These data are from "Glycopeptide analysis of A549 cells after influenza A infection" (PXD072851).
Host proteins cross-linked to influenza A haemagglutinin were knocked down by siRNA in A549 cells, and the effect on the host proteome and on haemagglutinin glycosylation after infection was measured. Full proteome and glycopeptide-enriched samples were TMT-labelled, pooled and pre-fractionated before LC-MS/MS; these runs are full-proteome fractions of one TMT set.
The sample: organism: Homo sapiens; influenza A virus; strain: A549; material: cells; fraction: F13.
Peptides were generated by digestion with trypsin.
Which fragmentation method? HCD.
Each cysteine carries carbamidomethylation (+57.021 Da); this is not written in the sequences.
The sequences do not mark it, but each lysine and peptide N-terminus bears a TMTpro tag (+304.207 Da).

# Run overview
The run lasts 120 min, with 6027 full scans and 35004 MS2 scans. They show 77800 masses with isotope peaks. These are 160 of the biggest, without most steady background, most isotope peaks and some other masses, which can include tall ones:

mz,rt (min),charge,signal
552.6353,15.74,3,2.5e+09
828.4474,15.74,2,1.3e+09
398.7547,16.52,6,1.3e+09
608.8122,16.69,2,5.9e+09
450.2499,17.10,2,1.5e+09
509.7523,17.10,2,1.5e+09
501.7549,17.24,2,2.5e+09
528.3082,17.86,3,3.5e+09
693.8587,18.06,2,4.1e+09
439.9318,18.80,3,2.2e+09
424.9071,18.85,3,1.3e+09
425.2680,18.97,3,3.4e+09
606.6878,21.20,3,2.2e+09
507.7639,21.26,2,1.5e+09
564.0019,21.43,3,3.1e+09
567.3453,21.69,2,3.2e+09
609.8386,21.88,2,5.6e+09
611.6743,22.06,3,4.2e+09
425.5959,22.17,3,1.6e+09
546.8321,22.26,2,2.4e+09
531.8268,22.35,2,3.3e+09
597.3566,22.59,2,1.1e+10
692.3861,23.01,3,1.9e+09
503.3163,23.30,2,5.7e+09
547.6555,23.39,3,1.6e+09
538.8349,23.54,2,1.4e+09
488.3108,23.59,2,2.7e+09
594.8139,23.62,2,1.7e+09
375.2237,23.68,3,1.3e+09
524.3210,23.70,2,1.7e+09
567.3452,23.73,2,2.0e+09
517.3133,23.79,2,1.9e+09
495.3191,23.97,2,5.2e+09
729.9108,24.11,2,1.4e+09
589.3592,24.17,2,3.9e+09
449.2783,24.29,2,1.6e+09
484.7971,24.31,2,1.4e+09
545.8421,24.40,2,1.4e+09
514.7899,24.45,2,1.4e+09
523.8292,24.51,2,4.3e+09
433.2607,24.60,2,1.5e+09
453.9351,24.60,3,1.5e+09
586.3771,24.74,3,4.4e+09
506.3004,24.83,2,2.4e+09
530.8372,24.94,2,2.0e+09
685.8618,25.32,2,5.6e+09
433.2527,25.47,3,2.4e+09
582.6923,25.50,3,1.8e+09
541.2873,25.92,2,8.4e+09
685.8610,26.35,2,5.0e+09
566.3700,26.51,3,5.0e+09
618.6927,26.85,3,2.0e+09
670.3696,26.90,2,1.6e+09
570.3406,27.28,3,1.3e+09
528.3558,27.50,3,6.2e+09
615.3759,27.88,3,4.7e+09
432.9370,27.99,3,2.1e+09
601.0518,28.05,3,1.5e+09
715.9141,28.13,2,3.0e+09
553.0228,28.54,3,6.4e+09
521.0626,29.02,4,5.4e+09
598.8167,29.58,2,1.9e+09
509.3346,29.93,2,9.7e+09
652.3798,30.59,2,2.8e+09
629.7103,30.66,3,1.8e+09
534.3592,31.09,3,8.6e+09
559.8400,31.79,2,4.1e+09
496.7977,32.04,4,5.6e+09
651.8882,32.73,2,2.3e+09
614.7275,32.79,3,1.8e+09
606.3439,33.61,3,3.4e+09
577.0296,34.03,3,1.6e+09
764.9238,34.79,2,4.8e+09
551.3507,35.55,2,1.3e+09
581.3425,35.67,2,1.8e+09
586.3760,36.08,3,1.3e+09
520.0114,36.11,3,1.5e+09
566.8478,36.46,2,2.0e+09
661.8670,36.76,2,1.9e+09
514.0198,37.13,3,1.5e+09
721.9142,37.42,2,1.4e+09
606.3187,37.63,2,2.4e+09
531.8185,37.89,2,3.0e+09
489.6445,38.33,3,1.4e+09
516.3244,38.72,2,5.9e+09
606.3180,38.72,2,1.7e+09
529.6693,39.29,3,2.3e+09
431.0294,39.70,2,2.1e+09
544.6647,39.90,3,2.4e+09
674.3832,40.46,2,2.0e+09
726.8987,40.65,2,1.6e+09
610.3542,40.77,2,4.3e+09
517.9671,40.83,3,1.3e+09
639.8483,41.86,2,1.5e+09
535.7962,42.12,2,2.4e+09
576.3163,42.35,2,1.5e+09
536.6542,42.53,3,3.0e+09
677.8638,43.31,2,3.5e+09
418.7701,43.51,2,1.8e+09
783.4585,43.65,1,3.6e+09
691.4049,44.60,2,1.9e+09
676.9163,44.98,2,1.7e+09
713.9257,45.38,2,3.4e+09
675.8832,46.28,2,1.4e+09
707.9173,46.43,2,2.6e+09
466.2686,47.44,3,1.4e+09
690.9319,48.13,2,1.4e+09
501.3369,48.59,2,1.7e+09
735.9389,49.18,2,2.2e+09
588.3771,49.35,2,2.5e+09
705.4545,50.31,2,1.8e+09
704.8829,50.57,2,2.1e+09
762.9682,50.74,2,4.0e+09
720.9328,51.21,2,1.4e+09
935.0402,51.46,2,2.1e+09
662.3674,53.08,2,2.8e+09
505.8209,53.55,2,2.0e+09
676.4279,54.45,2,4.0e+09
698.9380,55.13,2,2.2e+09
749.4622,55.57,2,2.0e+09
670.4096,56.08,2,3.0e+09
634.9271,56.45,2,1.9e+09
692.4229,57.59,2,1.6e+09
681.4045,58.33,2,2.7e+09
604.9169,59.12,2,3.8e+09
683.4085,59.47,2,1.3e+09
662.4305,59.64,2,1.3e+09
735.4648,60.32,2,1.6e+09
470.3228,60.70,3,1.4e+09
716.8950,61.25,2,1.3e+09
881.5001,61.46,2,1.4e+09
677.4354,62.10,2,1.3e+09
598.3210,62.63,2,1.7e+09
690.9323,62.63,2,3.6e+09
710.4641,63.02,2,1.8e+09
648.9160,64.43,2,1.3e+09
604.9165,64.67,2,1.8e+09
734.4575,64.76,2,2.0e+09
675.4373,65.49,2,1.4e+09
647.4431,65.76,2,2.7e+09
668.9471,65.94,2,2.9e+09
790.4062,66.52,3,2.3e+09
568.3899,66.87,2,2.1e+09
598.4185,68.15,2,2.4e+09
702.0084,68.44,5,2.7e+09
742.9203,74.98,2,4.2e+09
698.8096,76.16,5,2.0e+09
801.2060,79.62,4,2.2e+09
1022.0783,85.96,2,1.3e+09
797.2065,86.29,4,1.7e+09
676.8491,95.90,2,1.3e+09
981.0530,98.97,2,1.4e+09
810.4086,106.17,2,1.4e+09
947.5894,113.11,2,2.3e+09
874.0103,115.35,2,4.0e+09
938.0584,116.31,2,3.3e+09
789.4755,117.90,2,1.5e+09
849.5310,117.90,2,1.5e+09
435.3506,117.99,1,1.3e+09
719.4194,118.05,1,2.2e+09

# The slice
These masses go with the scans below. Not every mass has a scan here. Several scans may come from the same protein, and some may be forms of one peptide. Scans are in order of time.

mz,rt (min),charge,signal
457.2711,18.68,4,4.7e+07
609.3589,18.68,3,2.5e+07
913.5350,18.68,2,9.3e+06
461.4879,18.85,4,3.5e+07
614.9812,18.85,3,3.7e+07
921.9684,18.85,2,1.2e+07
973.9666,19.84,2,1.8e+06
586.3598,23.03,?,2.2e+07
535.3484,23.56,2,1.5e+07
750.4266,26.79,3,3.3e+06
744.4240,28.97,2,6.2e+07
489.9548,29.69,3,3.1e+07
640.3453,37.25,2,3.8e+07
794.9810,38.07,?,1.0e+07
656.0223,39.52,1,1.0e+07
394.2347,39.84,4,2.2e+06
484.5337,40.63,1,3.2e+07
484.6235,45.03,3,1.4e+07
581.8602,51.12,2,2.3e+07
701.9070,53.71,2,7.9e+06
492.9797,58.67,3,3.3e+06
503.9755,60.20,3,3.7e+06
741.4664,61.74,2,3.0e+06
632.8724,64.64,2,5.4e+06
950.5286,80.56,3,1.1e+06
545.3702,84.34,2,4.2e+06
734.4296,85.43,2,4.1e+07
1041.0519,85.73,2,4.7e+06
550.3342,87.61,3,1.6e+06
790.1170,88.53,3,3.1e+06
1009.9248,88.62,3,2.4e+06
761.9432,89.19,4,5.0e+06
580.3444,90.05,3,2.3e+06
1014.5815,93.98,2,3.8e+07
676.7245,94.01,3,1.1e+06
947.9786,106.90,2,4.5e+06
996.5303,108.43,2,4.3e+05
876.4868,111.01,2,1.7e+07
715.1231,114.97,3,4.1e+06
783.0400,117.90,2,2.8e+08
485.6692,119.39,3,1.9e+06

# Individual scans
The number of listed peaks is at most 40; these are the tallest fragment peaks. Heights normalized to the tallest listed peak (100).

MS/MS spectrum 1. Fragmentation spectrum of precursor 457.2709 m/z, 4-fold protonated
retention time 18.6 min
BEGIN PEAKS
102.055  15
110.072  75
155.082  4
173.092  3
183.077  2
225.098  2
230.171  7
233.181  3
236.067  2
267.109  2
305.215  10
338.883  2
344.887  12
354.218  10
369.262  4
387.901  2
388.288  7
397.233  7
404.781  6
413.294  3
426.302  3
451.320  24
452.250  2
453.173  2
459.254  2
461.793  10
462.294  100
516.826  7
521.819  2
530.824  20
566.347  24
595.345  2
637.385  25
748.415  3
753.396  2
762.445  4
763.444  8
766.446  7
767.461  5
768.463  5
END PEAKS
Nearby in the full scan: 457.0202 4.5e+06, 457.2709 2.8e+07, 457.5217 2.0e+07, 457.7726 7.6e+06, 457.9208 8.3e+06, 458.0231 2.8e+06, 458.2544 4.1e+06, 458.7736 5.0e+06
Call: KADHEADK
Estimated confidence: 0.99
Next best: none
Fragment matches:
m/z 451.320: y1
m/z 566.347: y2
m/z 637.385: y3
m/z 452.250: y5++
m/z 369.262: b1++
m/z 404.781: b2++
m/z 462.294: b3++
m/z 530.824: b4++
m/z 354.218: b4+++
m/z 595.345: b5++
m/z 397.233: b5+++
m/z 459.254: b7+++
m/z 748.415: y4-H2O
m/z 521.819: b4-H2O++
m/z 267.109: HE internal
m/z 453.173: ADHE internal
m/z 102.055: E immonium
m/z 110.072: H immonium
m/z 305.215: tag ion

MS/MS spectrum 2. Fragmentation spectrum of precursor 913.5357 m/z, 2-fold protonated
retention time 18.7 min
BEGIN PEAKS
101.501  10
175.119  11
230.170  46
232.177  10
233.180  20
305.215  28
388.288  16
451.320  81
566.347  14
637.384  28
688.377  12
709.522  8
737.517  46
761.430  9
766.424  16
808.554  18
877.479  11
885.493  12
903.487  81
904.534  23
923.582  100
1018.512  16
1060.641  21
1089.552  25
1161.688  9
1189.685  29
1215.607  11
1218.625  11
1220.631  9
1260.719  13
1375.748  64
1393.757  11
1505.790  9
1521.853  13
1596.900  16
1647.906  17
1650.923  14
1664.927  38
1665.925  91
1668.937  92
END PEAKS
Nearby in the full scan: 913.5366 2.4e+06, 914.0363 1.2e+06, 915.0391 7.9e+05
Same neutral mass as scan 1, in a different charge state and at about the same time. Recurring here: that scan's y1, y2 and y3.
Call: KADHEADK
Estimated confidence: 0.99
Next best: none
Fragment matches:
m/z 451.320: y1
m/z 566.347: y2
m/z 637.384: y3
m/z 766.424: y4
m/z 903.487: y5
m/z 1018.512: y6
m/z 1089.552: y7
m/z 737.517: b1
m/z 808.554: b2
m/z 923.582: b3
m/z 1060.641: b4
m/z 1189.685: b5
m/z 1260.719: b6
m/z 1375.748: b7
m/z 688.377: b7++
m/z 709.522: a1
m/z 1161.688: a5
m/z 904.534: p-H2O++
m/z 305.215: tag ion

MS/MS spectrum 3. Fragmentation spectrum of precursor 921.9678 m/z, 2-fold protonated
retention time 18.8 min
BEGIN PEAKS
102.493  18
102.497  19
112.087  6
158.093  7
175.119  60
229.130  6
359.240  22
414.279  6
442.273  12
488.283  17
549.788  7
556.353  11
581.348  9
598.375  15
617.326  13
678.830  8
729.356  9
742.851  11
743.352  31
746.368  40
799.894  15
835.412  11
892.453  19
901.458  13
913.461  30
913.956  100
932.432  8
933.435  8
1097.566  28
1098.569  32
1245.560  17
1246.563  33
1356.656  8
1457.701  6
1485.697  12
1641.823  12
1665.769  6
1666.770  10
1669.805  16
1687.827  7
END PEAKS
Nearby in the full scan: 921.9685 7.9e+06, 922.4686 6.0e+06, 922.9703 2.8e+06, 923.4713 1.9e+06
Call: HRPSEADEEELAR
Estimated confidence: 0.99
Next best: none
Fragment matches:
m/z 175.119: y1
m/z 359.240: y3
m/z 488.283: y4
m/z 617.326: y5
m/z 746.368: y6
m/z 932.432: y8
m/z 1245.560: y11
m/z 442.273: b1
m/z 598.375: b2
m/z 1097.566: b7
m/z 742.851: b10++
m/z 158.093: y1-NH3
m/z 229.130: y2-NH3
m/z 581.348: b2-NH3
m/z 414.279: a1
m/z 913.461: p-NH3++
m/z 112.087: R-NH3 immonium
m/z 933.435: y8 isotope
m/z 1098.569: b7 isotope

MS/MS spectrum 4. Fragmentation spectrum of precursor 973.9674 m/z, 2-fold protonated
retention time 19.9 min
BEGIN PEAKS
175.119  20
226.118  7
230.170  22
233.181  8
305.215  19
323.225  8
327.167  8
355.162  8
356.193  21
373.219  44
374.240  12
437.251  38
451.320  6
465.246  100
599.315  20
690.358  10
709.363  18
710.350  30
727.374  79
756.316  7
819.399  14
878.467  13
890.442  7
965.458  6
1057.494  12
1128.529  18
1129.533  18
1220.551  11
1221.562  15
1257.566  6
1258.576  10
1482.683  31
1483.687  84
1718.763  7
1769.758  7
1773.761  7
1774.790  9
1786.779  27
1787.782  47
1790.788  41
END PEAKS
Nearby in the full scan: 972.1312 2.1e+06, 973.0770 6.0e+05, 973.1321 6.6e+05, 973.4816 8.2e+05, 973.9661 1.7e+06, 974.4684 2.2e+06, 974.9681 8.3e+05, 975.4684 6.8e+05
Call: CPQEAGASDQPEPTR
Estimated confidence: 0.99
Next best: none
Fragment matches:
m/z 175.119: y1
m/z 373.219: y3
m/z 599.315: y5
m/z 727.374: y6
m/z 1057.494: y10
m/z 1128.529: y11
m/z 1257.566: y12
m/z 1482.683: y14
m/z 465.246: b1
m/z 690.358: b3
m/z 819.399: b4
m/z 890.442: b5
m/z 1220.551: b9
m/z 356.193: y3-NH3
m/z 709.363: y6-H2O
m/z 710.350: y6-NH3
m/z 437.251: a1
m/z 965.458: p-NH3++
m/z 226.118: PQ internal
m/z 355.162: PQE internal
m/z 305.215: tag ion
m/z 1129.533: y11 isotope
m/z 1221.562: b9 isotope
m/z 1258.576: y12 isotope

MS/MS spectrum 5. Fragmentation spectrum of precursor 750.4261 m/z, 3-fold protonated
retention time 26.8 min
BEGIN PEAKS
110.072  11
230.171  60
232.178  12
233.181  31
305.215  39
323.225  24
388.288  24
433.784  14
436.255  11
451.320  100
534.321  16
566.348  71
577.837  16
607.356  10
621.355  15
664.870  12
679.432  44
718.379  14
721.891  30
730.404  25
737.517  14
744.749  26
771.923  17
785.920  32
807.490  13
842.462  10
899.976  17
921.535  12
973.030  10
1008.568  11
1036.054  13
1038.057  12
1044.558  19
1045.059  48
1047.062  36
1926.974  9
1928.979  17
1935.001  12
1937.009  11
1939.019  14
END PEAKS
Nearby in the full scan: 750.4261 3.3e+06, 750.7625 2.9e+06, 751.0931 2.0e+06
Call: KESNSSSNQLDK
Estimated confidence: 0.99
Next best: none
Fragment matches:
m/z 451.320: y1
m/z 566.348: y2
m/z 679.432: y3
m/z 807.490: y4
m/z 921.535: y5
m/z 1008.568: y6
m/z 737.517: b1
m/z 433.784: b2++
m/z 534.321: b4++
m/z 577.837: b5++
m/z 621.355: b6++
m/z 664.870: b7++
m/z 721.891: b8++
m/z 785.920: b9++
m/z 842.462: b10++
m/z 899.976: b11++
m/z 744.749: p-NH3+++
m/z 305.215: tag ion

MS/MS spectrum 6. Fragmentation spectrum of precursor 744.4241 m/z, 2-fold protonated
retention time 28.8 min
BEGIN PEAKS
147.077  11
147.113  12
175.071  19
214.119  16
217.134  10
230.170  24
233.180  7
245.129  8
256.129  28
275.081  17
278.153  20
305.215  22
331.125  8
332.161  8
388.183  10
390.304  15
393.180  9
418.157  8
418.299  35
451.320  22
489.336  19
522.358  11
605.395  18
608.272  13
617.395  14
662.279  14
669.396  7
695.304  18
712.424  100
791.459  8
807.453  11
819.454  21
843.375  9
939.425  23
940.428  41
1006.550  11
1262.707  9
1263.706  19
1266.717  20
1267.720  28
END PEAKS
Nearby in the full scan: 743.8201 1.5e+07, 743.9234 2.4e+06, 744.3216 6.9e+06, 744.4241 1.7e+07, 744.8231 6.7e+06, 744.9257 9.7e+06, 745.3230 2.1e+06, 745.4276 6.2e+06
Call: LAQSDM[Oxidation]AK
Estimated confidence: 0.99
Next best: none
Fragment matches:
m/z 451.320: y1
m/z 522.358: y2
m/z 669.396: y3
m/z 418.299: b1
m/z 489.336: b2
m/z 617.395: b3
m/z 819.454: b5
m/z 605.395: y3-CH4SO
m/z 807.453: y5-CH4SO
m/z 1006.550: y7-CH4SO
m/z 390.304: a1
m/z 791.459: a5
m/z 712.424: p-CH4SO++
m/z 305.215: tag ion

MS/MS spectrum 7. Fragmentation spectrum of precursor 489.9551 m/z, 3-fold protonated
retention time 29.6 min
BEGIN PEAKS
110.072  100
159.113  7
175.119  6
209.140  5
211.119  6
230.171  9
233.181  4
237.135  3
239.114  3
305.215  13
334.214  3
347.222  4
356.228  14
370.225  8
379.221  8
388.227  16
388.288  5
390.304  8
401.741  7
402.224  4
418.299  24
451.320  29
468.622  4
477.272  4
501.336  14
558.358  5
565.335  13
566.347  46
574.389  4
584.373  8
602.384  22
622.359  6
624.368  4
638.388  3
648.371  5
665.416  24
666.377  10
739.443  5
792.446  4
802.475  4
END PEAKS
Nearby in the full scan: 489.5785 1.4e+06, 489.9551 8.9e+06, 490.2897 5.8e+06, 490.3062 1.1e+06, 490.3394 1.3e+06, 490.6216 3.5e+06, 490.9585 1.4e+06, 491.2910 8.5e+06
Call: LM[Oxidation]THVDK
Estimated confidence: 0.99
Next best: none
Fragment matches:
m/z 451.320: y1
m/z 566.347: y2
m/z 665.416: y3
m/z 802.475: y4
m/z 401.741: y4++
m/z 418.299: b1
m/z 565.335: b2
m/z 666.377: b3
m/z 402.224: b4++
m/z 501.336: b2-CH4SO
m/z 602.384: b3-CH4SO
m/z 648.371: b3-H2O
m/z 739.443: b4-CH4SO
m/z 390.304: a1
m/z 638.388: a3
m/z 468.622: p-CH4SO+++
m/z 209.140: HV-CO internal
m/z 211.119: TH-CO internal
m/z 237.135: HV internal
m/z 239.114: TH internal
m/z 110.072: H immonium
m/z 305.215: tag ion

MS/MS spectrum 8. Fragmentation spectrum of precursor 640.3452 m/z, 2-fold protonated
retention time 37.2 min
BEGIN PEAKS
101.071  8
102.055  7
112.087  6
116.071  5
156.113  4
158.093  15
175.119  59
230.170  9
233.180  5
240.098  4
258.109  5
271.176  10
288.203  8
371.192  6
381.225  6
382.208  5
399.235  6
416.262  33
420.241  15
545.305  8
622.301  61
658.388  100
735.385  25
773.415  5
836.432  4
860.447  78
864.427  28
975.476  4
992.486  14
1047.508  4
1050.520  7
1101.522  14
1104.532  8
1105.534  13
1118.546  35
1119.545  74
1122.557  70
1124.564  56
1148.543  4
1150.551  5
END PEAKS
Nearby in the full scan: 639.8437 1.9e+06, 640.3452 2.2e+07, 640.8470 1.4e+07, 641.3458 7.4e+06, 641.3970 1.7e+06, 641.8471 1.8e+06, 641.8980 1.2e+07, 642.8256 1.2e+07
Call: DSDIEQLR
Estimated confidence: 0.99
Next best: none
Fragment matches:
m/z 175.119: y1
m/z 288.203: y2
m/z 416.262: y3
m/z 545.305: y4
m/z 658.388: y5
m/z 773.415: y6
m/z 860.447: y7
m/z 420.241: b1
m/z 622.301: b3
m/z 735.385: b4
m/z 864.427: b5
m/z 992.486: b6
m/z 158.093: y1-NH3
m/z 271.176: y2-NH3
m/z 399.235: y3-NH3
m/z 836.432: a5
m/z 240.098: EQ-H2O internal
m/z 258.109: EQ internal
m/z 371.192: IEQ internal
m/z 101.071: Q immonium
m/z 102.055: E immonium
m/z 112.087: R-NH3 immonium

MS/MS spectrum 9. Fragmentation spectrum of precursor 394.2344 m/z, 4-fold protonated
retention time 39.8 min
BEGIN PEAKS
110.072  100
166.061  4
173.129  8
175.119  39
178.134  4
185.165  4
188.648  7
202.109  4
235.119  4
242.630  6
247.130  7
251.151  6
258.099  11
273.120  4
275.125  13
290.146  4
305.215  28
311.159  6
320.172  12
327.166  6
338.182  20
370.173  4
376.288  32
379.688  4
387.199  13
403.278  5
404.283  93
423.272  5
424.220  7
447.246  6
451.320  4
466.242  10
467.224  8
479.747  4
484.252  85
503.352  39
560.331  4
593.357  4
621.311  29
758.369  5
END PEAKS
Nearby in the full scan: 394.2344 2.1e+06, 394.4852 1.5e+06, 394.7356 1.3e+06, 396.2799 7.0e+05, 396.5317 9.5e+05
Call: VVLSLHHPPDR
Estimated confidence: 0.99
Next best: none
Fragment matches:
m/z 175.119: y1
m/z 290.146: y2
m/z 387.199: y3
m/z 484.252: y4
m/z 242.630: y4++
m/z 621.311: y5
m/z 311.159: y5++
m/z 758.369: y6
m/z 379.688: y6++
m/z 479.747: y8++
m/z 404.283: b1
m/z 503.352: b2
m/z 273.120: y2-NH3
m/z 370.173: y3-NH3
m/z 466.242: y4-H2O
m/z 467.224: y4-NH3
m/z 376.288: a1
m/z 235.119: HP internal
m/z 247.130: HH-CO internal
m/z 251.151: LH internal
m/z 275.125: HH internal
m/z 320.172: SLH-H2O internal
m/z 338.182: SLH internal
m/z 110.072: H immonium
m/z 305.215: tag ion

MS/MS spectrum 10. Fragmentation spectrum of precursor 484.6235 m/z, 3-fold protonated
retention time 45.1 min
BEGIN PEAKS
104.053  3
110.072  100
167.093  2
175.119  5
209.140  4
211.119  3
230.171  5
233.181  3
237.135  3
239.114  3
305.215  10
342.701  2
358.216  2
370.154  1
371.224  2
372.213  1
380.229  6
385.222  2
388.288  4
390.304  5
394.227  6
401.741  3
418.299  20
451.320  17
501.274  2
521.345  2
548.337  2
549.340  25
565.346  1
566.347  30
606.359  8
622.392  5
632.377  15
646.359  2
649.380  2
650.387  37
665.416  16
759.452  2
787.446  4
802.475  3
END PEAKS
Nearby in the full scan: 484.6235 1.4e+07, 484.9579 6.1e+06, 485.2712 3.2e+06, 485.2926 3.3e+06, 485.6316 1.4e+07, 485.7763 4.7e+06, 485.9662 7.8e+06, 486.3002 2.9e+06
Against scan 7, this peptide measures about 15.99 Da lighter. The peaks in common include scan 7's b1, y1, y2, y3, y4 and y4++. Shifted by that mass, divided by the ion's charge: that scan's b2 to 549.340, b3 to 650.387, b4++ to 394.227.
Call: LMTHVDK
Estimated confidence: 0.99
Next best: none
Fragment matches:
m/z 451.320: y1
m/z 566.347: y2
m/z 665.416: y3
m/z 802.475: y4
m/z 401.741: y4++
m/z 418.299: b1
m/z 549.340: b2
m/z 650.387: b3
m/z 787.446: b4
m/z 394.227: b4++
m/z 501.274: b6++
m/z 548.337: y2-H2O
m/z 632.377: b3-H2O
m/z 385.222: b4-H2O++
m/z 390.304: a1
m/z 521.345: a2
m/z 622.392: a3
m/z 759.452: a4
m/z 209.140: HV-CO internal
m/z 211.119: TH-CO internal
m/z 237.135: HV internal
m/z 239.114: TH internal
m/z 370.154: MTH internal
m/z 104.053: M immonium
m/z 110.072: H immonium
m/z 305.215: tag ion

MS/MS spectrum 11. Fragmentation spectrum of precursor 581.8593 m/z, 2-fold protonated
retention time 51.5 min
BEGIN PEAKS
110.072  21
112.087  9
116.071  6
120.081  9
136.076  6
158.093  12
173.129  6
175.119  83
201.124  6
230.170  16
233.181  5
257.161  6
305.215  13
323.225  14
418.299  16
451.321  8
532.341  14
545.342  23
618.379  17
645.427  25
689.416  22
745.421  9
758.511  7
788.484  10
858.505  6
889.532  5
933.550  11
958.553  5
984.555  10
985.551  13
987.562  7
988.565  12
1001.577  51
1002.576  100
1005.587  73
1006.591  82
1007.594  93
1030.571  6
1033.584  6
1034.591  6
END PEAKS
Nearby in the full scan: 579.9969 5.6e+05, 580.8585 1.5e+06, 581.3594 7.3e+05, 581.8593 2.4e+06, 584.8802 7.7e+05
Call: LAEAVTVR
Estimated confidence: 0.99
Next best: none
Fragment matches:
m/z 175.119: y1
m/z 545.342: y5
m/z 745.421: y7
m/z 418.299: b1
m/z 618.379: b3
m/z 689.416: b4
m/z 788.484: b5
m/z 889.532: b6
m/z 158.093: y1-NH3
m/z 257.161: y2-NH3
m/z 112.087: R-NH3 immonium
m/z 305.215: tag ion

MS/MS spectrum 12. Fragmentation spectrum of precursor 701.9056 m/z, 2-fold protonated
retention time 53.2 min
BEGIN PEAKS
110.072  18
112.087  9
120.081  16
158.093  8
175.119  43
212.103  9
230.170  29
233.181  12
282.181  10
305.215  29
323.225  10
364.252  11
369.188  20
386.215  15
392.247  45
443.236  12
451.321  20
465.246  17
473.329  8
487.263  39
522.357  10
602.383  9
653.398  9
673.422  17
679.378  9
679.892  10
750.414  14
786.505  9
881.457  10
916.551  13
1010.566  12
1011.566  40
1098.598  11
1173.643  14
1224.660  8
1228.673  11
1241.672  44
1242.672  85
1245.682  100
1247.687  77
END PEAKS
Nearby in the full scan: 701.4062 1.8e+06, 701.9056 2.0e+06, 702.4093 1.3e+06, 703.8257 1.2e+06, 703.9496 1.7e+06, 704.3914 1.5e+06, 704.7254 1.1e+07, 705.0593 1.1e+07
Call: SPLALETPNR as its M+1 isotope
Estimated confidence: 0.90
Next best: none
Fragment matches:
m/z 175.119: y1
m/z 386.215: y3
m/z 487.263: y4
m/z 1010.566: y9
m/z 392.247: b1
m/z 602.383: b3
m/z 673.422: b4
m/z 786.505: b5
m/z 158.093: y1-NH3
m/z 369.188: y3-NH3
m/z 364.252: a1
m/z 282.181: PLA internal
m/z 112.087: R-NH3 immonium
m/z 305.215: tag ion
m/z 1011.566: y9 isotope

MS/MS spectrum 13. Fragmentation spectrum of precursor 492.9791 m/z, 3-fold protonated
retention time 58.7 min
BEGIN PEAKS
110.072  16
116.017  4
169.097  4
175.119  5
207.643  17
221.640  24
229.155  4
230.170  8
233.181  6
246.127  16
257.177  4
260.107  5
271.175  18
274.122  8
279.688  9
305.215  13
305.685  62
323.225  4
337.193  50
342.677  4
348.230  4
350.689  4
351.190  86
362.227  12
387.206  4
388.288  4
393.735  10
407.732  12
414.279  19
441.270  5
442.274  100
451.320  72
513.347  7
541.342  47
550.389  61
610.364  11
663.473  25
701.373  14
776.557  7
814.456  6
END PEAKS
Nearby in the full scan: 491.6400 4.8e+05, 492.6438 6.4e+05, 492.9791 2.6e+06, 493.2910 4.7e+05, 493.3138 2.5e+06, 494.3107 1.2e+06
Call: HVCLLVK
Estimated confidence: 0.99
Next best: none
Fragment matches:
m/z 451.320: y1
m/z 550.389: y2
m/z 663.473: y3
m/z 776.557: y4
m/z 442.274: b1
m/z 221.640: b1++
m/z 541.342: b2
m/z 271.175: b2++
m/z 701.373: b3
m/z 351.190: b3++
m/z 814.456: b4
m/z 407.732: b4++
m/z 414.279: a1
m/z 513.347: a2
m/z 246.127: CL-CO internal
m/z 260.107: VC internal
m/z 274.122: CL internal
m/z 387.206: CLL internal
m/z 110.072: H immonium
m/z 305.215: tag ion

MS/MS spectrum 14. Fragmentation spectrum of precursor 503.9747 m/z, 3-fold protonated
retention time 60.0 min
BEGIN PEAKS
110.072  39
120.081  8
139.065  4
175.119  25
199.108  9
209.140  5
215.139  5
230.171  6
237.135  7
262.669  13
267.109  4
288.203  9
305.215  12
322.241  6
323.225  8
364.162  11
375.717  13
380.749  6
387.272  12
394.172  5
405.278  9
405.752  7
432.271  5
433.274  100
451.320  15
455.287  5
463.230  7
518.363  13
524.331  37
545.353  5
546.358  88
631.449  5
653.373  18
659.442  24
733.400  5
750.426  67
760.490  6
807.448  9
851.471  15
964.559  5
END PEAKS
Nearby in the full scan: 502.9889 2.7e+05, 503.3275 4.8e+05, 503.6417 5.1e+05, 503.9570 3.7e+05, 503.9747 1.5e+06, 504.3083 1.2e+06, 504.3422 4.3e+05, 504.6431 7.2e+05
Call: QLLTPEHVLR
Estimated confidence: 0.99
Next best: none
Fragment matches:
m/z 175.119: y1
m/z 288.203: y2
m/z 387.272: y3
m/z 524.331: y4
m/z 262.669: y4++
m/z 653.373: y5
m/z 750.426: y6
m/z 375.717: y6++
m/z 851.471: y7
m/z 964.559: y8
m/z 433.274: b1
m/z 546.358: b2
m/z 659.442: b3
m/z 760.490: b4
m/z 733.400: y6-NH3
m/z 405.278: a1
m/z 518.363: a2
m/z 631.449: a3
m/z 199.108: TP internal
m/z 209.140: HV-CO internal
m/z 215.139: LT internal
m/z 237.135: HV internal
m/z 267.109: EH internal
m/z 364.162: PEH internal
m/z 463.230: PEHV internal
m/z 110.072: H immonium
m/z 305.215: tag ion

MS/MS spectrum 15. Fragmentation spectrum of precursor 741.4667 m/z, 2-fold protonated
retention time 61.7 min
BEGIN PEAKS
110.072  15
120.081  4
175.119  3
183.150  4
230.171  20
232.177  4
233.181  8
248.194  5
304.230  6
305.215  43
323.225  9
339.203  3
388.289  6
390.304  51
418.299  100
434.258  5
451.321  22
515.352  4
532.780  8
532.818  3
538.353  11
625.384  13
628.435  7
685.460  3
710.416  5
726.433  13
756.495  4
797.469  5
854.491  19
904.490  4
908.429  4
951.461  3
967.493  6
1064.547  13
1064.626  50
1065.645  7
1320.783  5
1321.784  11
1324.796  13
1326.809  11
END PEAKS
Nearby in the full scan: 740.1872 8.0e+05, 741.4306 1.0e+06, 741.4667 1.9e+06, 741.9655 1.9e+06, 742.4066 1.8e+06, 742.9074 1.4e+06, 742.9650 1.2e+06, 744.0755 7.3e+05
Call: LPLGATSSK
Estimated confidence: 0.99
Next best: none
Fragment matches:
m/z 451.321: y1
m/z 538.353: y2
m/z 625.384: y3
m/z 726.433: y4
m/z 797.469: y5
m/z 854.491: y6
m/z 1064.626: y8
m/z 532.818: y8++
m/z 418.299: b1
m/z 515.352: b2
m/z 628.435: b3
m/z 685.460: b4
m/z 756.495: b5
m/z 390.304: a1
m/z 339.203: PLGA internal
m/z 305.215: tag ion

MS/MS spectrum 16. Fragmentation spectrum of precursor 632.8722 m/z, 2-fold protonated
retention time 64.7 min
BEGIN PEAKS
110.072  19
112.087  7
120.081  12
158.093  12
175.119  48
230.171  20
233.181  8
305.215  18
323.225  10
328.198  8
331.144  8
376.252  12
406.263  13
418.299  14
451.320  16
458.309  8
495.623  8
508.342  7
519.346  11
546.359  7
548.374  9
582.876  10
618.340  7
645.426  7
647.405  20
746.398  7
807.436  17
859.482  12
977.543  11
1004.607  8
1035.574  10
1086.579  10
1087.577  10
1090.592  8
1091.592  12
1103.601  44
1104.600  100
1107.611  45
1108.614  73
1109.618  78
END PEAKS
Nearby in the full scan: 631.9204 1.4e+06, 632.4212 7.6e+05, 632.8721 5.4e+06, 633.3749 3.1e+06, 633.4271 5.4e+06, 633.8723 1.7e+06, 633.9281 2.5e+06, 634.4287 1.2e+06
Call: TLQCLGLR
Estimated confidence: 0.99
Next best: none
Fragment matches:
m/z 175.119: y1
m/z 458.309: y4
m/z 618.340: y5
m/z 746.398: y6
m/z 859.482: y7
m/z 406.263: b1
m/z 519.346: b2
m/z 647.405: b3
m/z 807.436: b4
m/z 977.543: b6
m/z 158.093: y1-NH3
m/z 328.198: y3-NH3
m/z 331.144: CLG internal
m/z 112.087: R-NH3 immonium
m/z 305.215: tag ion

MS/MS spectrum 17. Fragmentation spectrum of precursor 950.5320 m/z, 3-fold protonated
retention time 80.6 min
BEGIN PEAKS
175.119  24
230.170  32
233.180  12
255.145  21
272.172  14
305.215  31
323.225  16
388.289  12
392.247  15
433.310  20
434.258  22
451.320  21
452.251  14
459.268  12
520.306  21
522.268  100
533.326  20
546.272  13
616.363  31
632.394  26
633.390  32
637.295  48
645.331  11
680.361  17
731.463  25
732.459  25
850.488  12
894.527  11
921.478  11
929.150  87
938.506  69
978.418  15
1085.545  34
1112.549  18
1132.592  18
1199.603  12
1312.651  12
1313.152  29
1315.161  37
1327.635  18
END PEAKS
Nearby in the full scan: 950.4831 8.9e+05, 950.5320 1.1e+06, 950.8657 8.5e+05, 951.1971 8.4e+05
Call: EVVVYLDDNQKPPVGEGLNR
Estimated confidence: 0.90
Next best: none
Fragment matches:
m/z 175.119: y1
m/z 459.268: y4
m/z 645.331: y6
m/z 938.506: y9
m/z 434.258: b1
m/z 533.326: b2
m/z 632.394: b3
m/z 731.463: b4
m/z 894.527: b5
m/z 921.478: y9-NH3
m/z 305.215: tag ion

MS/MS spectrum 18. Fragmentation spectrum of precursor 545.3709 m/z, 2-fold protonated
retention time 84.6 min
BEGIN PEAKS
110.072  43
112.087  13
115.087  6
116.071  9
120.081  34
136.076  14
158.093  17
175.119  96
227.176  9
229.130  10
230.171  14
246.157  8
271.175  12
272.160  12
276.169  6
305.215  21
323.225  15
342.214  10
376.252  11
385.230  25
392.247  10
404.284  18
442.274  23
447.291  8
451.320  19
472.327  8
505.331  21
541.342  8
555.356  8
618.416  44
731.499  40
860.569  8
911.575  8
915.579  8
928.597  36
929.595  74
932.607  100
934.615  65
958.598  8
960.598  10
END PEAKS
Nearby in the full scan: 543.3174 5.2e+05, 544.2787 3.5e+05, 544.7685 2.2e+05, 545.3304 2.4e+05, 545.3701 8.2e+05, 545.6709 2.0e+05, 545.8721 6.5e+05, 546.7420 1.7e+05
Call: SLLLLAR
Estimated confidence: 0.99
Next best: none
Fragment matches:
m/z 175.119: y1
m/z 246.157: y2
m/z 472.327: y4
m/z 392.247: b1
m/z 505.331: b2
m/z 618.416: b3
m/z 731.499: b4
m/z 158.093: y1-NH3
m/z 229.130: y2-NH3
m/z 342.214: y3-NH3
m/z 112.087: R-NH3 immonium
m/z 305.215: tag ion

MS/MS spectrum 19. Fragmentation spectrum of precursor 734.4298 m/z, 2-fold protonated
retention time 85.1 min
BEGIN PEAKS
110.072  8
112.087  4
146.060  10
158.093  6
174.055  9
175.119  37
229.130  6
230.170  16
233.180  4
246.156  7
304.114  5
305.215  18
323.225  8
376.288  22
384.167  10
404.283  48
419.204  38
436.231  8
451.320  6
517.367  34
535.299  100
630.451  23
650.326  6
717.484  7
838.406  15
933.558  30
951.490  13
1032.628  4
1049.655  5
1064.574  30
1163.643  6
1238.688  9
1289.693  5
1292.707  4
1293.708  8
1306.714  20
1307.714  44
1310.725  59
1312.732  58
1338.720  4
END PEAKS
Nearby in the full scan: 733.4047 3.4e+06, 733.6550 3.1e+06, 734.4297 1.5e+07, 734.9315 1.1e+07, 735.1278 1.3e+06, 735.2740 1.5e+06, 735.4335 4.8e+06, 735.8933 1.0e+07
Call: VLISTDVW[Trp->Kynurenin]AR
Estimated confidence: 0.90
Next best: none
Fragment matches:
m/z 175.119: y1
m/z 246.156: y2
m/z 436.231: y3
m/z 535.299: y4
m/z 650.326: y5
m/z 838.406: y7
m/z 951.490: y8
m/z 1064.574: y9
m/z 404.283: b1
m/z 517.367: b2
m/z 630.451: b3
m/z 717.484: b4
m/z 933.558: b6
m/z 1032.628: b7
m/z 158.093: y1-NH3
m/z 229.130: y2-NH3
m/z 419.204: y3-NH3
m/z 376.288: a1
m/z 304.114: STD internal
m/z 112.087: R-NH3 immonium
m/z 305.215: tag ion

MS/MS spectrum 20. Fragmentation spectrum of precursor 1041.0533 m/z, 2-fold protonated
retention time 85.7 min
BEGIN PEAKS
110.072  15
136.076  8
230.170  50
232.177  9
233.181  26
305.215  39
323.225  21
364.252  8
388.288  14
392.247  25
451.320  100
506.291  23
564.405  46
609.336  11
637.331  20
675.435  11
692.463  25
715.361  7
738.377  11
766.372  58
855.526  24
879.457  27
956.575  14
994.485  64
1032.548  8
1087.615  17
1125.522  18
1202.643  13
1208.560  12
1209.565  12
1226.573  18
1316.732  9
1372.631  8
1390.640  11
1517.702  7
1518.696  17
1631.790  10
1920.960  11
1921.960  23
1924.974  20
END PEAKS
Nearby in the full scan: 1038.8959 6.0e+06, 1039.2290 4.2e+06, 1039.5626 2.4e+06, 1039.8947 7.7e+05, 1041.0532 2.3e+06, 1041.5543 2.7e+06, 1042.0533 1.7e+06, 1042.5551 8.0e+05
Call: SNMEIDMTYQLK
Estimated confidence: 0.99
Next best: none
Fragment matches:
m/z 451.320: y1
m/z 564.405: y2
m/z 692.463: y3
m/z 855.526: y4
m/z 956.575: y5
m/z 1087.615: y6
m/z 1202.643: y7
m/z 392.247: b1
m/z 506.291: b2
m/z 637.331: b3
m/z 766.372: b4
m/z 879.457: b5
m/z 994.485: b6
m/z 1125.522: b7
m/z 1226.573: b8
m/z 1517.702: b10
m/z 675.435: y3-NH3
m/z 1208.560: b8-H2O
m/z 364.252: a1
m/z 609.336: a3
m/z 738.377: a4
m/z 136.076: Y immonium
m/z 305.215: tag ion
m/z 1209.565: b8-H2O isotope

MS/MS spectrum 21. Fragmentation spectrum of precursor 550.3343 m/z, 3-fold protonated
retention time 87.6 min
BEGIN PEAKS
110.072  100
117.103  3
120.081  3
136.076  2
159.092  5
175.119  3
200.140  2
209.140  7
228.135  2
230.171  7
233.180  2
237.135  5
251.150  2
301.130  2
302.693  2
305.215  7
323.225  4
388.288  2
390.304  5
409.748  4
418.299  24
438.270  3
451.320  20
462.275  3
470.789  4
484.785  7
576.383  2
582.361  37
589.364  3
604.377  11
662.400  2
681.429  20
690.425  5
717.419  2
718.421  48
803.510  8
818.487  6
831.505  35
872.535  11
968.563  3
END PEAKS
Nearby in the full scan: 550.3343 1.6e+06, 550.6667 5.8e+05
Call: LWNLHVMK
Estimated confidence: 0.99
Next best: none
Fragment matches:
m/z 451.320: y1
m/z 582.361: y2
m/z 681.429: y3
m/z 818.487: y4
m/z 409.748: y4++
m/z 418.299: b1
m/z 604.377: b2
m/z 718.421: b3
m/z 831.505: b4
m/z 968.563: b5
m/z 484.785: b5++
m/z 390.304: a1
m/z 576.383: a2
m/z 690.425: a3
m/z 803.510: a4
m/z 200.140: NL-CO internal
m/z 209.140: HV-CO internal
m/z 228.135: NL internal
m/z 237.135: HV internal
m/z 251.150: LH internal
m/z 301.130: WN internal
m/z 110.072: H immonium
m/z 159.092: W immonium
m/z 305.215: tag ion

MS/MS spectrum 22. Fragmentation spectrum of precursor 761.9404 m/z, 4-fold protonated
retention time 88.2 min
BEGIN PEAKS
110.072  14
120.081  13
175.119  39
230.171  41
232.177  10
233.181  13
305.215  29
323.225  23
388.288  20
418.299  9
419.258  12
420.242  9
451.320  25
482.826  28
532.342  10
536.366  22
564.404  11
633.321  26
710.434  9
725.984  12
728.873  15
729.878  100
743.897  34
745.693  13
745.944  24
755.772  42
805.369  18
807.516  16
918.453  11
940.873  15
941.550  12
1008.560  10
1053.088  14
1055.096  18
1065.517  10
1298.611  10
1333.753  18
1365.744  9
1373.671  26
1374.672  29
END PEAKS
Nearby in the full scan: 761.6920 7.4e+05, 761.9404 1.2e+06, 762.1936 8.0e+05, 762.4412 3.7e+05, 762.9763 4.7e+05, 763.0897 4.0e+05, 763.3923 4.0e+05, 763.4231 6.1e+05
Call: NLKPIKPM[Oxidation]QFLGDEETVR as its M+1 isotope
Estimated confidence: 0.70
Next best: NLKPIKPM[Oxidation]Q[Deamidated]FLGDEETVR, probability 0.20
Fragment matches under the best match:
m/z 175.119: y1
m/z 633.321: y5
m/z 805.369: y7
m/z 918.453: y8
m/z 1065.517: y9
m/z 419.258: b1
m/z 532.342: b2
m/z 482.826: b3++
m/z 536.366: b6+++
m/z 1373.671: y12-CH4SO
m/z 745.693: p-CH4SO++++
m/z 120.081: F immonium
m/z 305.215: tag ion
m/z 745.944: p-CH4SO++++ isotope
m/z 1374.672: y12-CH4SO isotope

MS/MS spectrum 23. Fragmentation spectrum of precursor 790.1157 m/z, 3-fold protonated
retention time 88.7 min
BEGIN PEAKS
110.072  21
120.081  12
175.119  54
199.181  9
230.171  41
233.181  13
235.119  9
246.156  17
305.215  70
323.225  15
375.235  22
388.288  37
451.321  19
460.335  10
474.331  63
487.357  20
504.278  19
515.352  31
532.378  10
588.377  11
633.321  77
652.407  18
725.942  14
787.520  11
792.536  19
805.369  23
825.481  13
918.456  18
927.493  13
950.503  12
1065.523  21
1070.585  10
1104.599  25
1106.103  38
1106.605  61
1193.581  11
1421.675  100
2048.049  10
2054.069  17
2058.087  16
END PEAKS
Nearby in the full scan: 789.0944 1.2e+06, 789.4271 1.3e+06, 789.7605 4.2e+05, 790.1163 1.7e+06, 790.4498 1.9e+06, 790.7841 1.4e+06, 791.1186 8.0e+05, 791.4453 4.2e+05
Call: PIKPMQFLGDEETVR
Estimated confidence: 0.99
Next best: none
Fragment matches:
m/z 175.119: y1
m/z 375.235: y3
m/z 504.278: y4
m/z 633.321: y5
m/z 805.369: y7
m/z 918.456: y8
m/z 1065.523: y9
m/z 1193.581: y10
m/z 1421.675: y12
m/z 927.493: y13++
m/z 515.352: b2
m/z 474.331: b3++
m/z 588.377: b5++
m/z 652.407: b6++
m/z 725.942: b7++
m/z 487.357: a2
m/z 120.081: F immonium
m/z 305.215: tag ion

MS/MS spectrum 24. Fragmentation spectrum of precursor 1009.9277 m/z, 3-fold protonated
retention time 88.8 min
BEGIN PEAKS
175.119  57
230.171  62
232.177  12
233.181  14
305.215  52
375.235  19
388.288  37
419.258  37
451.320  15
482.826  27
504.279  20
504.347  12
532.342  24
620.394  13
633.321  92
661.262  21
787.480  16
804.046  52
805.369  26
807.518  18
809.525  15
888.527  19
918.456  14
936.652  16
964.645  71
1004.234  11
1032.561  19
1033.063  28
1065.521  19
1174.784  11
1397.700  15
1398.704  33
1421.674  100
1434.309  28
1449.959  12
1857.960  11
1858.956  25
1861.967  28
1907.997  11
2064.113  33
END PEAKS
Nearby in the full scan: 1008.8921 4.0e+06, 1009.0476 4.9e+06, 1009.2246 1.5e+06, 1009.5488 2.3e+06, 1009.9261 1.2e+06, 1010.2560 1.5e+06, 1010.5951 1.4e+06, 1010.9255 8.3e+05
Compared with scan 23, this peptide measures about 659.44 Da heavier. Shared peaks include that scan's y1, y3, y4, y5, y7, y8, y9 and y12. Moved by the same mass, divided by the ion's charge: scan 23's b2 to 1174.784 (b5 here), b3++ to 804.046 (b6++ here).
Call: NLKPIKPMQFLGDEETVR
Estimated confidence: 0.99
Next best: none
Fragment matches:
m/z 175.119: y1
m/z 375.235: y3
m/z 504.279: y4
m/z 633.321: y5
m/z 805.369: y7
m/z 918.456: y8
m/z 1065.521: y9
m/z 1421.674: y12
m/z 2064.113: y15
m/z 1032.561: y15++
m/z 419.258: b1
m/z 532.342: b2
m/z 964.645: b3
m/z 482.826: b3++
m/z 1174.784: b5
m/z 804.046: b6++
m/z 504.347: a2
m/z 936.652: a3
m/z 305.215: tag ion
m/z 1033.063: y15++ isotope

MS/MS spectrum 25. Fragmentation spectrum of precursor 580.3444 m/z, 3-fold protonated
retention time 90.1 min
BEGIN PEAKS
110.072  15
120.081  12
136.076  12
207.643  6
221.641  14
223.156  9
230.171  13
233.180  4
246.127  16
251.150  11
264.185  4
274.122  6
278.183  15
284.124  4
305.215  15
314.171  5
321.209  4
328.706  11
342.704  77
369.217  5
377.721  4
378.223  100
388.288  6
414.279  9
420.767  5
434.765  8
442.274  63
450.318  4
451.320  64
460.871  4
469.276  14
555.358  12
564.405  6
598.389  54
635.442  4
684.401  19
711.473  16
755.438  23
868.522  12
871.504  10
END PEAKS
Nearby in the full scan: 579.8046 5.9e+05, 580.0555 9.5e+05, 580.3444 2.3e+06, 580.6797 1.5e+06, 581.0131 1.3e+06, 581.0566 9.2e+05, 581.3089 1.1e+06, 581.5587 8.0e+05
Call: HLEALCLFK
Estimated confidence: 0.99
Next best: none
Fragment matches:
m/z 451.320: y1
m/z 598.389: y2
m/z 711.473: y3
m/z 871.504: y4
m/z 442.274: b1
m/z 221.641: b1++
m/z 555.358: b2
m/z 278.183: b2++
m/z 684.401: b3
m/z 342.704: b3++
m/z 755.438: b4
m/z 378.223: b4++
m/z 868.522: b5
m/z 434.765: b5++
m/z 369.217: b4-H2O++
m/z 414.279: a1
m/z 246.127: LC-CO internal
m/z 274.122: LC internal
m/z 314.171: LEA internal
m/z 110.072: H immonium
m/z 120.081: F immonium
m/z 305.215: tag ion

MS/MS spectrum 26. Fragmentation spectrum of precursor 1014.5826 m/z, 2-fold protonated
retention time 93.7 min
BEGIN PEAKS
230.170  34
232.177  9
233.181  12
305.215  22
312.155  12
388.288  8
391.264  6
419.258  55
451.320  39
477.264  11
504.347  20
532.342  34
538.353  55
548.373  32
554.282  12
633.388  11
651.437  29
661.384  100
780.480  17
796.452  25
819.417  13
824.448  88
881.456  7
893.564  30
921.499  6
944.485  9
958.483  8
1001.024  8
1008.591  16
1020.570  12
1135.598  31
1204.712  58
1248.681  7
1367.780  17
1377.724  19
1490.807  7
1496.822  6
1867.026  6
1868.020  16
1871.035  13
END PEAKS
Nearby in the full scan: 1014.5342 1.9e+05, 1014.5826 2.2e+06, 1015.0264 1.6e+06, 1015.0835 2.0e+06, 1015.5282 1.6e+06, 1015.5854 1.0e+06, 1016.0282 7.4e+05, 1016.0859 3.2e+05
Call: NIEYPVDLEISK
Estimated confidence: 0.99
Next best: none
Fragment matches:
m/z 451.320: y1
m/z 538.353: y2
m/z 651.437: y3
m/z 780.480: y4
m/z 893.564: y5
m/z 1008.591: y6
m/z 1204.712: y8
m/z 1367.780: y9
m/z 1496.822: y10
m/z 419.258: b1
m/z 532.342: b2
m/z 661.384: b3
m/z 824.448: b4
m/z 921.499: b5
m/z 1020.570: b6
m/z 1135.598: b7
m/z 1248.681: b8
m/z 1377.724: b9
m/z 1490.807: b10
m/z 796.452: y11-H2O++
m/z 391.264: a1
m/z 504.347: a2
m/z 633.388: a3
m/z 312.155: PVD internal
m/z 554.282: PVDLE internal
m/z 305.215: tag ion

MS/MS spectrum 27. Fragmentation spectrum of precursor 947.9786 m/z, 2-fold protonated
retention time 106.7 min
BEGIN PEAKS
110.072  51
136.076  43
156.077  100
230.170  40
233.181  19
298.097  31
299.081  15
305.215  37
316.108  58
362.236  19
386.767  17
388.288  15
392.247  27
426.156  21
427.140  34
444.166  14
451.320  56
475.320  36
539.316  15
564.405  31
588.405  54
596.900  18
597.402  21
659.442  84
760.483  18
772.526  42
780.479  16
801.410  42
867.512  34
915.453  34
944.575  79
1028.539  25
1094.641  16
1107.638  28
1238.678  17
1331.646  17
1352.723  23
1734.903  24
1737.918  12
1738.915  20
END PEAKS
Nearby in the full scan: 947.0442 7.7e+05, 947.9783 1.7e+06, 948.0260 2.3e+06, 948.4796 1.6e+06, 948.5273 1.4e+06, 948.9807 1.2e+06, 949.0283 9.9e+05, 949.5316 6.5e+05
Call: GLLALGDYMNVQCH
Estimated confidence: 0.99
Next best: none
Fragment matches:
m/z 156.077: y1
m/z 316.108: y2
m/z 444.166: y3
m/z 362.236: b1
m/z 475.320: b2
m/z 588.405: b3
m/z 659.442: b4
m/z 772.526: b5
m/z 944.575: b7
m/z 1107.638: b8
m/z 1238.678: b9
m/z 1352.723: b10
m/z 298.097: y2-H2O
m/z 426.156: y3-H2O
m/z 427.140: y3-NH3
m/z 110.072: H immonium
m/z 136.076: Y immonium
m/z 305.215: tag ion

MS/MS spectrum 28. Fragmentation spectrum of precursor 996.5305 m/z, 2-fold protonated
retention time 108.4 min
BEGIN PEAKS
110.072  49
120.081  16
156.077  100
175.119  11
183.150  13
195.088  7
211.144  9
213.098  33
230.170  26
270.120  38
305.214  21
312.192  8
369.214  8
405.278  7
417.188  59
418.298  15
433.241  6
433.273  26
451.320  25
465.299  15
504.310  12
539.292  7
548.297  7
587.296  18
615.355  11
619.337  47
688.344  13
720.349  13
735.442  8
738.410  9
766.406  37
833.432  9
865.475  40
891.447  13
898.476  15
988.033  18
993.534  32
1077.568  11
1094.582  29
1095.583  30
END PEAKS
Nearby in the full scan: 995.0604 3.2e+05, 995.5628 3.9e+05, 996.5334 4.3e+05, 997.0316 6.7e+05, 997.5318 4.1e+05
Call: QADFVQTPITGIFGGH
Estimated confidence: 0.99
Next best: none
Fragment matches:
m/z 156.077: y1
m/z 213.098: y2
m/z 270.120: y3
m/z 417.188: y4
m/z 587.296: y6
m/z 688.344: y7
m/z 898.476: y9
m/z 433.273: b1
m/z 504.310: b2
m/z 619.337: b3
m/z 766.406: b4
m/z 865.475: b5
m/z 993.534: b6
m/z 1094.582: b7
m/z 195.088: y2-H2O
m/z 405.278: a1
m/z 738.410: a4
m/z 183.150: PI-CO internal
m/z 211.144: PI internal
m/z 312.192: TPI internal
m/z 369.214: PITG internal
m/z 110.072: H immonium
m/z 120.081: F immonium
m/z 305.214: tag ion
m/z 1095.583: b7 isotope

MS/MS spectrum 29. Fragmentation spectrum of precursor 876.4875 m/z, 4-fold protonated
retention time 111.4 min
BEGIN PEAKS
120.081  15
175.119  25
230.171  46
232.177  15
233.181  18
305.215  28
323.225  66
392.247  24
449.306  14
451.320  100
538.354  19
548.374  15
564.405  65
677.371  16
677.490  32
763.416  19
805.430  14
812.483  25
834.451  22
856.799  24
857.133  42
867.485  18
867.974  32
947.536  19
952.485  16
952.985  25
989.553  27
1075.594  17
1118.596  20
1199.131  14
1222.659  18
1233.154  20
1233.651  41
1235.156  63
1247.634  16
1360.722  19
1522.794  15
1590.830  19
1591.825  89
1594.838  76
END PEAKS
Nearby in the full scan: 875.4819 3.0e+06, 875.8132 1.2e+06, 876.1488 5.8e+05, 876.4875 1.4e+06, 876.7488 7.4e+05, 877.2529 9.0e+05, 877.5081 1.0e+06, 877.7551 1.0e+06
Call: none found

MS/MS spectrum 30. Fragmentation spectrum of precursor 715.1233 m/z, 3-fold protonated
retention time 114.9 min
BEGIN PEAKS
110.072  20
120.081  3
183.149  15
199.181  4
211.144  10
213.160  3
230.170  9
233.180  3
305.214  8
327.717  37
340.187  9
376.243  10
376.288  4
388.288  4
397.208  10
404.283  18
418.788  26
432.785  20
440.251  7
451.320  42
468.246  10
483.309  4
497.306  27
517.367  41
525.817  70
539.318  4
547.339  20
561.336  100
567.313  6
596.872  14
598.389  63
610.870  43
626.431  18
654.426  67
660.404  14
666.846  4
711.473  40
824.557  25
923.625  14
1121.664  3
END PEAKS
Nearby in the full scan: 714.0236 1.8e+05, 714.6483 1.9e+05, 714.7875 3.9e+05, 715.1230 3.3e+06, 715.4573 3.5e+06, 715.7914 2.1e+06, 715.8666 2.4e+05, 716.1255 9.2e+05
Call: VLHPLEGAVVIIFK
Estimated confidence: 0.99
Next best: none
Fragment matches:
m/z 451.320: y1
m/z 598.389: y2
m/z 711.473: y3
m/z 824.557: y4
m/z 923.625: y5
m/z 404.283: b1
m/z 517.367: b2
m/z 654.426: b3
m/z 327.717: b3++
m/z 376.243: b4++
m/z 432.785: b5++
m/z 497.306: b6++
m/z 525.817: b7++
m/z 1121.664: b8
m/z 561.336: b8++
m/z 610.870: b9++
m/z 660.404: b10++
m/z 376.288: a1
m/z 626.431: a3
m/z 183.149: PL-CO internal
m/z 211.144: PL internal
m/z 213.160: VI internal
m/z 340.187: PLE internal
m/z 397.208: PLEG internal
m/z 468.246: PLEGA internal
m/z 567.313: PLEGAV internal
m/z 110.072: H immonium
m/z 120.081: F immonium
m/z 305.214: tag ion

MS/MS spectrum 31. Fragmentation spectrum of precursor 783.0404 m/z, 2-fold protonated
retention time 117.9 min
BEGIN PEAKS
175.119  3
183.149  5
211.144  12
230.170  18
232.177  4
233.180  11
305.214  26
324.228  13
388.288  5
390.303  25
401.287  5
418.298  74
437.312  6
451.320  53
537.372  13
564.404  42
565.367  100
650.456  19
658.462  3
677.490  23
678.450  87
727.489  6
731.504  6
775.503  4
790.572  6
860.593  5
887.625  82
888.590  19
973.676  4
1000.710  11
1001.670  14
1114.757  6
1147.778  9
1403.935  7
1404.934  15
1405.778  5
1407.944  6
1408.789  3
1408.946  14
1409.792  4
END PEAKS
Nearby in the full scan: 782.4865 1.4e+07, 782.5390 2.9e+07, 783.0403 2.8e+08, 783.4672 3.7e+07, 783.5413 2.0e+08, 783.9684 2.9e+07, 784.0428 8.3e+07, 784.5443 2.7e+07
Call: LFLPLILK
Estimated confidence: 0.99
Next best: none
Fragment matches:
m/z 451.320: y1
m/z 564.404: y2
m/z 677.490: y3
m/z 790.572: y4
m/z 887.625: y5
m/z 1000.710: y6
m/z 1147.778: y7
m/z 418.298: b1
m/z 565.367: b2
m/z 678.450: b3
m/z 775.503: b4
m/z 888.590: b5
m/z 1001.670: b6
m/z 1114.757: b7
m/z 390.303: a1
m/z 537.372: a2
m/z 650.456: a3
m/z 860.593: a5
m/z 973.676: a6
m/z 183.149: LP-CO internal
m/z 211.144: LP internal
m/z 324.228: LPL internal
m/z 437.312: LPLI internal
m/z 305.214: tag ion

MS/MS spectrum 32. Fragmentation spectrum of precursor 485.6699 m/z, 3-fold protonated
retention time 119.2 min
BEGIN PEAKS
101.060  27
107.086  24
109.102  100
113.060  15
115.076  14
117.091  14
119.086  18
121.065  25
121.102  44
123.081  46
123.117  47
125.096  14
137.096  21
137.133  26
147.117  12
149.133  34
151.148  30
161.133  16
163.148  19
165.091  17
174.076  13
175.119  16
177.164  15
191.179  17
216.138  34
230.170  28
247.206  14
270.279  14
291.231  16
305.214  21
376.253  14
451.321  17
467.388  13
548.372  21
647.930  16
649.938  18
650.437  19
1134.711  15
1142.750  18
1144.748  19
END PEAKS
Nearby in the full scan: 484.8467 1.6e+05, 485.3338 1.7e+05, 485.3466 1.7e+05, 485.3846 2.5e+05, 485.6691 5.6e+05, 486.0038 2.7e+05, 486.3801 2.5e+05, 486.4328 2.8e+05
Call: unidentified

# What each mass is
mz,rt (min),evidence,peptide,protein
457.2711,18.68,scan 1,KADHEADK,ROCK2
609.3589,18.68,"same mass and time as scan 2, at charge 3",KADHEADK,ROCK2
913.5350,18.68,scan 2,KADHEADK,ROCK2
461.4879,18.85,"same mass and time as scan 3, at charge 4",HRPSEADEEELAR,AP3D1
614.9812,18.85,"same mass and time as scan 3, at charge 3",HRPSEADEEELAR,AP3D1
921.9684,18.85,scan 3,HRPSEADEEELAR,AP3D1
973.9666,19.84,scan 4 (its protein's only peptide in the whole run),CPQEAGASDQPEPTR,AKAP5 (rests on one peptide)
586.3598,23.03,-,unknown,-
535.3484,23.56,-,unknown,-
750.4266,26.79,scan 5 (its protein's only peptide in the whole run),KESNSSSNQLDK,BCLAF3 (rests on one peptide)
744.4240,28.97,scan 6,LAQSDM[Oxidation]AK,NUP98
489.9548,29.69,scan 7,LM[Oxidation]THVDK,AP3D1
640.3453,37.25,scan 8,DSDIEQLR,ROCK2
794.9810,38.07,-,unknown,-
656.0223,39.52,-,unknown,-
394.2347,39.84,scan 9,VVLSLHHPPDR,NUP98
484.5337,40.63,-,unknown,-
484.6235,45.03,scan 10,LMTHVDK,AP3D1
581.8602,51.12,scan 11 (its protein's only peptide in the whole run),LAEAVTVR,MYO9A (rests on one peptide)
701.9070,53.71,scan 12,SPLALETPNR as its M+1 isotope,-
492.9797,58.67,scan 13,HVCLLVK,AP3D1
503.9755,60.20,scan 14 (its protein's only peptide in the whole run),QLLTPEHVLR,AGRN (rests on one peptide)
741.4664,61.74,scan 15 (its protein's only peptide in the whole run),LPLGATSSK,ASTE1 (rests on one peptide)
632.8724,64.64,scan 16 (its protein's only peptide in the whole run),TLQCLGLR,RPUSD3 (rests on one peptide)
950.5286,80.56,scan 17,EVVVYLDDNQKPPVGEGLNR,NUP98
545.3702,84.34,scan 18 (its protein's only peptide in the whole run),SLLLLAR,DIAPH2 (or a close relative) (rests on one peptide)
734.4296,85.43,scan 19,VLISTDVW[Trp->Kynurenin]AR,EIF4A3
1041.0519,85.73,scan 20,SNMEIDMTYQLK,ROCK2
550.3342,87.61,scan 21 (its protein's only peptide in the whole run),LWNLHVMK,SUZ12 (rests on one peptide)
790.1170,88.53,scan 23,PIKPMQFLGDEETVR,PGAM1
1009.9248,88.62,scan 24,NLKPIKPMQFLGDEETVR,PGAM1
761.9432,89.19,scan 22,NLKPIKPM[Oxidation]QFLGDEETVR as its M+1 isotope (uncertain),PGAM1
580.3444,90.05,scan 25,HLEALCLFK,NUP98
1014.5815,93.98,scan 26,NIEYPVDLEISK,USP10
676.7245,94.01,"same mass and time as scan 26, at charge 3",NIEYPVDLEISK,USP10
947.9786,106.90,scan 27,GLLALGDYMNVQCH,EIF4A3
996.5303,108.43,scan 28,QADFVQTPITGIFGGH,USP10
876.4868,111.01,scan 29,unknown,-
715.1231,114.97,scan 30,VLHPLEGAVVIIFK,ALCAM
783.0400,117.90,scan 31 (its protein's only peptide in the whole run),LFLPLILK,GXYLT1 (rests on one peptide)
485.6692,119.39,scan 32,unknown,-

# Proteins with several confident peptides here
- Scans 1, 2, 8 and 20: 3 peptides of Rho-associated protein kinase 2 (ROCK2, O75116). These scans cover residues 518-525, 684-695 and 1113-1120 of its 1388 residues.
- Scans 3, 7, 10 and 13: 3 peptides of AP-3 complex subunit delta-1 (AP3D1, O14617). These scans cover residues 380-386, 655-667 and 1115-1121 of its 1153 residues.
- Scans 6, 9, 17 and 25: 4 peptides of Nuclear pore complex protein Nup98-Nup96 (NUP98, P52948). These scans cover residues 798-817, 1631-1639, 1742-1749 and 1757-1767 of its 1817 residues.
- Scans 19 and 27: 2 peptides of Eukaryotic initiation factor 4A-III (EIF4A3, P38919). These scans cover residues 125-138 and 330-339 of its 411 residues.
- Scans 22, 23 and 24: 2 peptides of Phosphoglycerate mutase 1 (PGAM1, P18669). These scans cover residues 223-240 of its 254 residues.
- Scans 26 and 28: 2 peptides of Ubiquitin carboxyl-terminal hydrolase 10 (USP10, Q14694). These scans cover residues 594-609 and 703-714 of its 798 residues.